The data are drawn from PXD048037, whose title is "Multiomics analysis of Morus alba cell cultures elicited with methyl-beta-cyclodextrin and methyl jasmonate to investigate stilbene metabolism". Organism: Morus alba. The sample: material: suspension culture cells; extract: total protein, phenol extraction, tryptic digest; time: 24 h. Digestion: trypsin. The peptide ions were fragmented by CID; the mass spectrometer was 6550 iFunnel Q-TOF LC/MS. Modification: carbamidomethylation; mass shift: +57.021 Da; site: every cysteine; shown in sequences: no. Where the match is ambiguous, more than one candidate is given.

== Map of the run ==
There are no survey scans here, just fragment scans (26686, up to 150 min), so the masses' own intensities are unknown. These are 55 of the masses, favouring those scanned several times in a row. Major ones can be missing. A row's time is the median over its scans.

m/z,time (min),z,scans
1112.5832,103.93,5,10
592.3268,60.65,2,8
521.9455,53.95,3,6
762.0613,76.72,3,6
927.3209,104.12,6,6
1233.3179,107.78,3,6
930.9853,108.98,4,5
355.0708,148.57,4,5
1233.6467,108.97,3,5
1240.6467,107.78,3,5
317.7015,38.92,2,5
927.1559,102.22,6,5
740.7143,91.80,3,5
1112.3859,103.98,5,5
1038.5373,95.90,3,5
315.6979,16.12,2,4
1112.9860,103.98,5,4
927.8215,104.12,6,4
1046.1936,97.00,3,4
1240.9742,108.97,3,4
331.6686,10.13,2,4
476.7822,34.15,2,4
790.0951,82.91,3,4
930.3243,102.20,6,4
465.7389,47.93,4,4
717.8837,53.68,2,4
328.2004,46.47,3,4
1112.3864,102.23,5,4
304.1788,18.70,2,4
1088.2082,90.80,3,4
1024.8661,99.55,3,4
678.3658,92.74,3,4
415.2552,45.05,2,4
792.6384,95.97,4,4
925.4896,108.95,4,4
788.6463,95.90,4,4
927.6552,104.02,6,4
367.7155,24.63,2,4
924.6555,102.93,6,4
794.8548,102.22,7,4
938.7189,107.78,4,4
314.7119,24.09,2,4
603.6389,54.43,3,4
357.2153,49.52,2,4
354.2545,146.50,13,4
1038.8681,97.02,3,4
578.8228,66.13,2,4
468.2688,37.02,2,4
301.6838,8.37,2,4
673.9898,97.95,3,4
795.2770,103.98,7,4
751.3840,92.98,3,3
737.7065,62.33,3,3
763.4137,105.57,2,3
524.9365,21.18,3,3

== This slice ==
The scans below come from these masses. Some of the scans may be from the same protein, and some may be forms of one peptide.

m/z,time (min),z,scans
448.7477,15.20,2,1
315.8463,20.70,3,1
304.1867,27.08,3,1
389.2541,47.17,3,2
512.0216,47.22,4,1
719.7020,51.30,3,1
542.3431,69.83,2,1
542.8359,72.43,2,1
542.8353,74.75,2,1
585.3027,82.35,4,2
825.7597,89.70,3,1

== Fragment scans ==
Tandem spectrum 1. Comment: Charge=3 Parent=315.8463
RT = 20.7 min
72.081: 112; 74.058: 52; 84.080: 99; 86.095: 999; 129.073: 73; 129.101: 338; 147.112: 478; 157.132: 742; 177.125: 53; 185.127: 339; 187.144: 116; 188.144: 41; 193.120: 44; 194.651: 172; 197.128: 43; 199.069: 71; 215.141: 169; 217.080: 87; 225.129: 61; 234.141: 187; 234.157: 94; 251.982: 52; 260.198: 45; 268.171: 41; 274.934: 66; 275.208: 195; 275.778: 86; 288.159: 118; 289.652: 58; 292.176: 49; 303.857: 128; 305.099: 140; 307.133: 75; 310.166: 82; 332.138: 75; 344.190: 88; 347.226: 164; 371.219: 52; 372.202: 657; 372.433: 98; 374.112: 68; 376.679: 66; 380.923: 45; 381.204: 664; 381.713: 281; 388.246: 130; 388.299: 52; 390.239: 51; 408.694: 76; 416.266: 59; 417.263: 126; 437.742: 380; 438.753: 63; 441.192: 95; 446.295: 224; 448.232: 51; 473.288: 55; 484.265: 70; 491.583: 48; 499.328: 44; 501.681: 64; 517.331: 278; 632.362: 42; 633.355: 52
Likeliest peptide: AIEDEIKK
Match probability: 0.99
Alternatives: none
Protein: histidinol dehydrogenase (L484_025932, W9RFM1, Morus notabilis)
Matched peaks: 147.11 y(1), 275.21 y(2), 388.30 y(3), 194.65 y(3)²⁺, 517.33 y(4), 632.36 y(5), 381.20 y(6)²⁺, 437.74 y(7)²⁺, 185.13 b(2), 129.10 y(1)-H2O, 499.33 y(4)-H2O, 372.20 y(6)-H2O²⁺, 157.13 a(2), 310.17 precursor-NH3³⁺, 84.08 immonium K-NH3, 86.10 immonium L/I

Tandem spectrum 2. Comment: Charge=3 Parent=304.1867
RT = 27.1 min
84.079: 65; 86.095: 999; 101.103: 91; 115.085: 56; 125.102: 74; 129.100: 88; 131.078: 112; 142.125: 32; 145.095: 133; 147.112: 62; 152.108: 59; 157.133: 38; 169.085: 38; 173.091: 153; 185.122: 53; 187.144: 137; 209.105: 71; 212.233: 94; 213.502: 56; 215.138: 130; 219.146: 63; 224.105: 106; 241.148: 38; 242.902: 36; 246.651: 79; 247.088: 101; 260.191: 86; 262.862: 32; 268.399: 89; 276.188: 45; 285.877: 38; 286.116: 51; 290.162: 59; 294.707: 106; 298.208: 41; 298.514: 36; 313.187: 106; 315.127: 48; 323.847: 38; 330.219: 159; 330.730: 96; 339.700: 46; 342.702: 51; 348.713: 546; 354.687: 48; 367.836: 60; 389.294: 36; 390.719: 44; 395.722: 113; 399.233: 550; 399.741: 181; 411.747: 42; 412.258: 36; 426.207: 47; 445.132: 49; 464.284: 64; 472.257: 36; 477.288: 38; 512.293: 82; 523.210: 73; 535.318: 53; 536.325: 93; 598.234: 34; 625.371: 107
Likeliest peptide: LTALLHSR
Match probability: 0.75
Alternatives: none
Protein: Nuclear pore complex protein (L484_012581, W9QKS5, Morus notabilis), if the peptide is right
Matched peaks: 512.29 y(4), 625.37 y(5), 313.19 y(5)²⁺, 348.71 y(6)²⁺, 399.23 y(7)²⁺, 215.14 b(2), 339.70 y(6)-H2O²⁺, 390.72 y(7)-NH3²⁺, 187.14 a(2), 298.51 precursor-NH3³⁺, 145.10 internal-TA-CO, 173.09 internal-TA, 298.21 internal-ALL, 86.10 immonium L/I

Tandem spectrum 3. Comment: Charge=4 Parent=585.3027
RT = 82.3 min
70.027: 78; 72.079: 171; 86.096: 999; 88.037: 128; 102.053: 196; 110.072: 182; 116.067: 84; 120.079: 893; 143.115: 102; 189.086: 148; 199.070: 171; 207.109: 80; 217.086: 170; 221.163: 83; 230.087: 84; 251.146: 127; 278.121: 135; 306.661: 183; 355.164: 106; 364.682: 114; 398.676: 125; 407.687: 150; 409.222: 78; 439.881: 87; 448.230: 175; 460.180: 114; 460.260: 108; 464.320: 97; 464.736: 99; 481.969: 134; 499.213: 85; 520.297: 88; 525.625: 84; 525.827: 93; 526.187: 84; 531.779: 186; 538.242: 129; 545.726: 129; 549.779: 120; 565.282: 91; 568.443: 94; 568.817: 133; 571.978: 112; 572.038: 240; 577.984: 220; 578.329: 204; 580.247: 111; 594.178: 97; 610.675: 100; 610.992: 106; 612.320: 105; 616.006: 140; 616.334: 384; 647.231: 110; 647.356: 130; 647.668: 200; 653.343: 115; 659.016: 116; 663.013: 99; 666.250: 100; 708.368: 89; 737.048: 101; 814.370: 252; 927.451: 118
Likeliest peptide: ESFQN[Deamidated]GTLHLIGLLSDGGVHSR
Match probability: 0.30
Alternatives: ESFQ[Deamidated]NGTLHLIGLLSDGGVHSR [0.10]; ESFQNGTLHLIGLLSDGGVHSR at M+1 [0.10]
Protein: 2,3-bisphosphoglycerate-independent phosphoglycerate mutase (L484_022764, W9SCE4, Morus notabilis), if the peptide is right
Matched peaks for the leading candidate: 612.32 y(6), 306.66 y(6)²⁺, 814.37 y(8), 407.69 y(8)²⁺, 927.45 y(9), 577.98 y(17)³⁺, 616.33 y(18)³⁺, 659.02 y(19)³⁺, 737.05 y(21)³⁺, 217.09 b(2), 355.16 y(7)-H2O²⁺, 199.07 b(2)-H2O, 647.23 b(6)-NH3, 499.21 b(9)-H2O²⁺, 102.05 a(1), 189.09 a(2), 72.08 immonium V, 86.10 immonium L/I, 110.07 immonium H, 120.08 immonium F

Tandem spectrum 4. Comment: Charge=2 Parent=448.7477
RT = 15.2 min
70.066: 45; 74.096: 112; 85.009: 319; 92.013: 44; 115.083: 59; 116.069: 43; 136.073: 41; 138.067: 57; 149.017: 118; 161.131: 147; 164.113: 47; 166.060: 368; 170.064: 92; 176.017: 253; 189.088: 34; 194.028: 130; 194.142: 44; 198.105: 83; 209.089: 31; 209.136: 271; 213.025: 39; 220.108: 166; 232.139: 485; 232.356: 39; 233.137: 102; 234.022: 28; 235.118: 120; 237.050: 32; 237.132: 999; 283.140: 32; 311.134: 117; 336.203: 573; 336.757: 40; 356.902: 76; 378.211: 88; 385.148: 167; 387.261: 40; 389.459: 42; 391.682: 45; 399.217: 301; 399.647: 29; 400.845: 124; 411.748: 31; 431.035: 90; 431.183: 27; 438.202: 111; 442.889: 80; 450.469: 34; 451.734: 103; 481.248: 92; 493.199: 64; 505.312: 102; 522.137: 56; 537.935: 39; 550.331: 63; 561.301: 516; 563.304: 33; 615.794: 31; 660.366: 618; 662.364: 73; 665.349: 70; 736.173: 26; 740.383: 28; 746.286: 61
Likeliest peptide: VHVLTDGR
Match probability: 0.90
Alternatives: none
Protein: 2,3-bisphosphoglycerate-independent phosphoglycerate mutase (L484_022764, W9SCE4, Morus notabilis)
Matched peaks: 232.14 y(2), 561.30 y(5), 660.37 y(6), 399.22 y(7)²⁺, 237.13 b(2), 336.20 b(3), 550.33 b(5), 665.35 b(6), 431.18 y(4)-NH3, 209.14 a(2)

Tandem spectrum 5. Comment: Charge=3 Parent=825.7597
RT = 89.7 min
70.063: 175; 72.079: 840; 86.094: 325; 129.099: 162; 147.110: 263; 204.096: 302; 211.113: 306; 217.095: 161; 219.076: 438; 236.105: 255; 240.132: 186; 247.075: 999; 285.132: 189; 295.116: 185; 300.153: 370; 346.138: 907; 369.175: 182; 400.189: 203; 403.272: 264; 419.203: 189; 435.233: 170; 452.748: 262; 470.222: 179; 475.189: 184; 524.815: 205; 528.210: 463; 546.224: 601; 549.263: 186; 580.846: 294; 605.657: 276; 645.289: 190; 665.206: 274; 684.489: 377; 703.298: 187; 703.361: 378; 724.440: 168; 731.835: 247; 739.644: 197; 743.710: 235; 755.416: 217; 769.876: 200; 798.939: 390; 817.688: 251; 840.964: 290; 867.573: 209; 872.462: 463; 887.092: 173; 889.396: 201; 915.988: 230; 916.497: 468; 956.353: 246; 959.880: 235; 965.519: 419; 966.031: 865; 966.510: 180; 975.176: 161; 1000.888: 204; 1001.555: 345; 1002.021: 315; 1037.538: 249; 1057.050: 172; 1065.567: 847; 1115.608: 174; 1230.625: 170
Likeliest peptide: DMVEAVSFSNLYAPEHLIVNVK
Match probability: 0.90
Alternatives: none
Protein: histidinol dehydrogenase (L484_025932, W9RFM1, Morus notabilis)
Matched peaks: 524.82 y(9)²⁺, 755.42 y(13)²⁺, 798.94 y(14)²⁺, 872.46 y(15)²⁺, 915.99 y(16)²⁺, 965.52 y(17)²⁺, 1065.57 y(19)²⁺, 247.08 b(2), 346.14 b(3), 475.19 b(4), 546.22 b(5), 645.29 b(6), 1057.05 y(19)-NH3²⁺, 528.21 b(5)-H2O, 219.08 a(2), 300.15 internal-VEA, 70.06 immonium P, 72.08 immonium V, 86.09 immonium L/I, 916.50 y(16)²⁺ isotope

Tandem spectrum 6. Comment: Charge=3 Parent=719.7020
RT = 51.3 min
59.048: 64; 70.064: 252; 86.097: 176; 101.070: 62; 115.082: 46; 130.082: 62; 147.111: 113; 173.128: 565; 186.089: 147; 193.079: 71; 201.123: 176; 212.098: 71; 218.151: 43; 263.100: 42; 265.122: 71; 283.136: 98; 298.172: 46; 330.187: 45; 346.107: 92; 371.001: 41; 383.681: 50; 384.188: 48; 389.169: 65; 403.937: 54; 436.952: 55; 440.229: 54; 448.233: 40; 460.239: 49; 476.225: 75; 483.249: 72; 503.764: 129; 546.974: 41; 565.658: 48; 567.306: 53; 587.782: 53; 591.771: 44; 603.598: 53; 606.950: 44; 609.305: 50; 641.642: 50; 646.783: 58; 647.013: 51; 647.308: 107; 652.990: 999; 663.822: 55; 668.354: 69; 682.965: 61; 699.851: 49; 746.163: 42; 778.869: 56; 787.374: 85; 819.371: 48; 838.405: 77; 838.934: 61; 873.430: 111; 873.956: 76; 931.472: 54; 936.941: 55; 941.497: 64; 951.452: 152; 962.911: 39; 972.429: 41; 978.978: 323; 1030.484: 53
Likeliest peptide: SLPNATIMIHQPSGGYSGQAK
Match probability: 0.90
Alternatives: none
Protein: ATP-dependent Clp protease proteolytic subunit (L484_018097, W9QVJ2, Morus notabilis)
Matched peaks: 147.11 y(1), 218.15 y(2), 384.19 y(8)²⁺, 951.45 y(10), 476.23 y(10)²⁺, 787.37 y(15)²⁺, 873.43 y(17)²⁺, 978.98 y(19)²⁺, 652.99 y(19)³⁺, 201.12 b(2), 298.17 b(3), 483.25 b(5), 941.50 b(9), 778.87 y(15)-NH3²⁺, 173.13 a(2), 283.14 internal-PNA, 70.06 immonium P, 86.10 immonium L/I, 101.07 immonium Q

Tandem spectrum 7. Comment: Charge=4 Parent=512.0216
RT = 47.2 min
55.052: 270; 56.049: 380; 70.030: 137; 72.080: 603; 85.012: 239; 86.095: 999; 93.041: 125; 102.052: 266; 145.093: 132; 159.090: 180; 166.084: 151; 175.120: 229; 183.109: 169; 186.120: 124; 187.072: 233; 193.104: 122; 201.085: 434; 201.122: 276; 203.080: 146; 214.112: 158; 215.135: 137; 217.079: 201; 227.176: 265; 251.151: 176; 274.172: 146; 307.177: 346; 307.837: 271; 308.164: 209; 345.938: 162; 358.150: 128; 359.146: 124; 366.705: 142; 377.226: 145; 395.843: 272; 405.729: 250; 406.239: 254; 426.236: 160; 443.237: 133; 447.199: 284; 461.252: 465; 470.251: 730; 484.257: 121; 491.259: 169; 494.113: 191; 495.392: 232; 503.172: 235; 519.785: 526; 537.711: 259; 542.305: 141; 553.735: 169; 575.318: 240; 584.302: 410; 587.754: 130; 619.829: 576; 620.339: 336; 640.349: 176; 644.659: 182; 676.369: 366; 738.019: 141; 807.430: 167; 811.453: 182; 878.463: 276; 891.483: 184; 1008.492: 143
Likeliest peptide: LGPHVATMAEVEGLEAHKR
Match probability: 0.99
Alternatives: none
Protein: histidinol dehydrogenase (L484_025932, W9RFM1, Morus notabilis)
Matched peaks: 175.12 y(1), 640.35 y(5), 377.23 y(6)²⁺, 405.73 y(7)²⁺, 470.25 y(8)²⁺, 519.79 y(9)²⁺, 584.30 y(10)²⁺, 619.83 y(11)²⁺, 644.66 y(18)³⁺, 575.32 b(6), 676.37 b(7), 807.43 b(8), 878.46 b(9), 461.25 y(8)-H2O²⁺, 72.08 immonium V, 86.10 immonium L/I

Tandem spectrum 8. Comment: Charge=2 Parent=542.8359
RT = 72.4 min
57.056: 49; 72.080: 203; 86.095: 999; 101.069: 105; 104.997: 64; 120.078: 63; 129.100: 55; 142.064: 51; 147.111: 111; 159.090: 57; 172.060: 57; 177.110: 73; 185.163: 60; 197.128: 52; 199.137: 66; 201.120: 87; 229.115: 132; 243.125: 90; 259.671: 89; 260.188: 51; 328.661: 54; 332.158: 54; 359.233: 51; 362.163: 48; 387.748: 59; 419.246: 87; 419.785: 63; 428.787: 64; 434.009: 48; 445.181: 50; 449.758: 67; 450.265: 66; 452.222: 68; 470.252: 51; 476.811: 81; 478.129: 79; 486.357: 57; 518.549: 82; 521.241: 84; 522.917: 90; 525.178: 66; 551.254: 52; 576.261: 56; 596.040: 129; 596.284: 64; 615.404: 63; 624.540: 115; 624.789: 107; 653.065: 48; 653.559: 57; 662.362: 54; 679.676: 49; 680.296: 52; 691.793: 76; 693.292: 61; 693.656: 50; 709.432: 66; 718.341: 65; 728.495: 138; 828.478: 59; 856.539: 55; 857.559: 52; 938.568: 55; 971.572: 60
Likeliest peptide: LDQLQ[Deamidated]LLLK
Match probability: 0.98
Alternatives: none
Protein: 2,3-bisphosphoglycerate-independent phosphoglycerate mutase (L484_022764, W9SCE4, Morus notabilis)
Matched peaks: 147.11 y(1), 486.36 y(4), 615.40 y(5), 728.50 y(6), 856.54 y(7), 428.79 y(7)²⁺, 971.57 y(8), 229.12 b(2), 470.25 b(4), 938.57 b(8), 129.10 y(1)-H2O, 201.12 a(2), 86.10 immonium L/I, 101.07 immonium Q

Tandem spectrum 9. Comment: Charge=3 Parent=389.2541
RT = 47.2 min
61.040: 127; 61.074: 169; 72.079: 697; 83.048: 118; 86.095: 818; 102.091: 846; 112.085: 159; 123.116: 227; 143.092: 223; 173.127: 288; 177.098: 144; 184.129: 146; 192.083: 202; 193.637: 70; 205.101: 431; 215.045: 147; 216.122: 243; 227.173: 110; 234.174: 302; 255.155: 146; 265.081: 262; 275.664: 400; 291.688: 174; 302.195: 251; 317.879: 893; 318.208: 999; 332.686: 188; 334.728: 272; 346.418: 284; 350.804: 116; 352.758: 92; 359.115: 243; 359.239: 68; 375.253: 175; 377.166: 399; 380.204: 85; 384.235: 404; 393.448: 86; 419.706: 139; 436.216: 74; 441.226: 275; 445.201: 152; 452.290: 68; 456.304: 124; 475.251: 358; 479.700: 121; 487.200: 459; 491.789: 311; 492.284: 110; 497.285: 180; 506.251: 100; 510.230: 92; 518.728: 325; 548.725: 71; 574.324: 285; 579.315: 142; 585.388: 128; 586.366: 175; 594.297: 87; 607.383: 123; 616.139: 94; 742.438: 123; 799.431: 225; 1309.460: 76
Likeliest peptide: not identified

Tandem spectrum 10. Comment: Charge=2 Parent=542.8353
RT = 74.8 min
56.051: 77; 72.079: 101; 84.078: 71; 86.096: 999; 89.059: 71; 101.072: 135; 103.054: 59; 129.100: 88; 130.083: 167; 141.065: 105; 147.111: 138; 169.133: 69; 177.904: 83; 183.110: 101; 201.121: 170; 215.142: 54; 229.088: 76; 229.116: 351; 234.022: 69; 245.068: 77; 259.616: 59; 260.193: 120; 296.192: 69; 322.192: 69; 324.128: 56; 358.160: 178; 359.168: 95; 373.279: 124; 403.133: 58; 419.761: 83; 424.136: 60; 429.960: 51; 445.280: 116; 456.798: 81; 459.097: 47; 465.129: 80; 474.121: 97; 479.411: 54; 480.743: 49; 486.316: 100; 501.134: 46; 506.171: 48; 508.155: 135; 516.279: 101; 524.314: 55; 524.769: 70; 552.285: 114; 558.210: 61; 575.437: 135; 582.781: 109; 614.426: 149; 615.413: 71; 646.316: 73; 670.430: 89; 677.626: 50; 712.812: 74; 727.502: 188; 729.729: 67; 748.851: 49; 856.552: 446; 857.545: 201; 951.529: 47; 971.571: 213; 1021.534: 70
The same precursor as scan 8, but 2 min later. A modification may sit on another residue here, which would move the fragments between the two sites. Shared peaks include scan 8's b(2), y(1), y(7) and y(8).
Likeliest peptide: LDQ[Deamidated]LQLLLK
Match probability: 0.99
Alternatives: none
Protein: 2,3-bisphosphoglycerate-independent phosphoglycerate mutase (L484_022764, W9SCE4, Morus notabilis)
Matched peaks: 147.11 y(1), 260.19 y(2), 373.28 y(3), 614.43 y(5), 727.50 y(6), 856.55 y(7), 971.57 y(8), 229.12 b(2), 358.16 b(3), 129.10 y(1)-H2O, 130.08 y(1)-NH3, 201.12 a(2), 86.10 immonium L/I

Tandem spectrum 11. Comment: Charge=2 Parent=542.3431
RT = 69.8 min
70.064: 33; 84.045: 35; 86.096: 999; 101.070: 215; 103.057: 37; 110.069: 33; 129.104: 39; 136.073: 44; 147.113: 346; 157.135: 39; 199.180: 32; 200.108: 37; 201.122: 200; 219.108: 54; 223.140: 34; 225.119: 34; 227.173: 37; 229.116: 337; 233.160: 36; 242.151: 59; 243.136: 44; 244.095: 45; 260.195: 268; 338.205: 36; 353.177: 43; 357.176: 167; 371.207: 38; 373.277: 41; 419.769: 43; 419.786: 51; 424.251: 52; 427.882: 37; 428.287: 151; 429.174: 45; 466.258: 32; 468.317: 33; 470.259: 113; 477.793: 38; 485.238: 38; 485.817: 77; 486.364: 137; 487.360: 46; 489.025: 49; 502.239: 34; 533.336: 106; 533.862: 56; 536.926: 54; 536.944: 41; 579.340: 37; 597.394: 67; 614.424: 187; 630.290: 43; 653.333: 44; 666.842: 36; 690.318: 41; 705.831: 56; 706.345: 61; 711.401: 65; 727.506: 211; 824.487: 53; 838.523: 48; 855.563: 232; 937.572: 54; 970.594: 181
Compared with scan 10, the neutral mass is about 0.98 Da lighter. The peaks in common include that scan's b(2), y(1), y(2), y(3), y(5) and y(6). Shifted by that mass: scan 10's b(3) to 357.18, y(7) to 855.56, y(8) to 970.59.
Likeliest peptide: LDQLQLLLK
Match probability: 0.99
Alternatives: none
Protein: 2,3-bisphosphoglycerate-independent phosphoglycerate mutase (L484_022764, W9SCE4, Morus notabilis)
Matched peaks: 147.11 y(1), 260.20 y(2), 373.28 y(3), 486.36 y(4), 614.42 y(5), 727.51 y(6), 855.56 y(7), 428.29 y(7)²⁺, 970.59 y(8), 229.12 b(2), 357.18 b(3), 470.26 b(4), 711.40 b(6), 824.49 b(7), 937.57 b(8), 597.39 y(5)-NH3, 419.77 y(7)-NH3²⁺, 201.12 a(2), 533.34 precursor-H2O²⁺, 199.18 internal-LL-CO, 227.17 internal-LL, 242.15 internal-QL, 468.32 internal-LQLL, 84.05 immonium Q-NH3, 86.10 immonium L/I, 101.07 immonium Q

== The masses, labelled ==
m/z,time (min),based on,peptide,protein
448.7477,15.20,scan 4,VHVLTDGR,"2,3-bisphosphoglycerate-independent phosphoglycerate mutase (W9SCE4)"
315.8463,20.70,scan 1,AIEDEIKK,histidinol dehydrogenase (W9RFM1)
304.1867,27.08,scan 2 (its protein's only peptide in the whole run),LTALLHSR (uncertain),"Nuclear pore complex protein (W9QKS5), if the peptide is right (rests on one peptide)"
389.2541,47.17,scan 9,unlabelled,-
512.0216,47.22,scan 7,LGPHVATMAEVEGLEAHKR,histidinol dehydrogenase (W9RFM1)
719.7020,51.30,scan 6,SLPNATIMIHQPSGGYSGQAK,ATP-dependent Clp protease proteolytic subunit (W9QVJ2)
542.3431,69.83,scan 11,LDQLQLLLK,"2,3-bisphosphoglycerate-independent phosphoglycerate mutase (W9SCE4)"
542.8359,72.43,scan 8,LDQLQ[Deamidated]LLLK,"2,3-bisphosphoglycerate-independent phosphoglycerate mutase (W9SCE4)"
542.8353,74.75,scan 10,LDQ[Deamidated]LQLLLK,"2,3-bisphosphoglycerate-independent phosphoglycerate mutase (W9SCE4)"
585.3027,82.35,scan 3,ESFQN[Deamidated]GTLHLIGLLSDGGVHSR (only a guess),"2,3-bisphosphoglycerate-independent phosphoglycerate mutase (W9SCE4), if the peptide is right"
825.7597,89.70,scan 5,DMVEAVSFSNLYAPEHLIVNVK,histidinol dehydrogenase (W9RFM1)

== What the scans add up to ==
- Scans 1, 5 and 7: 3 peptides of histidinol dehydrogenase (L484_025932, W9RFM1, Morus notabilis). These scans cover residues 333-340, 365-386 and 456-474 of its 626 residues.
- Scans 4, 8, 10 and 11: 2 peptides of 2,3-bisphosphoglycerate-independent phosphoglycerate mutase (L484_022764, W9SCE4, Morus notabilis). These scans cover residues 143-151 and 163-170 of its 559 residues. Scan 3 may belong here too.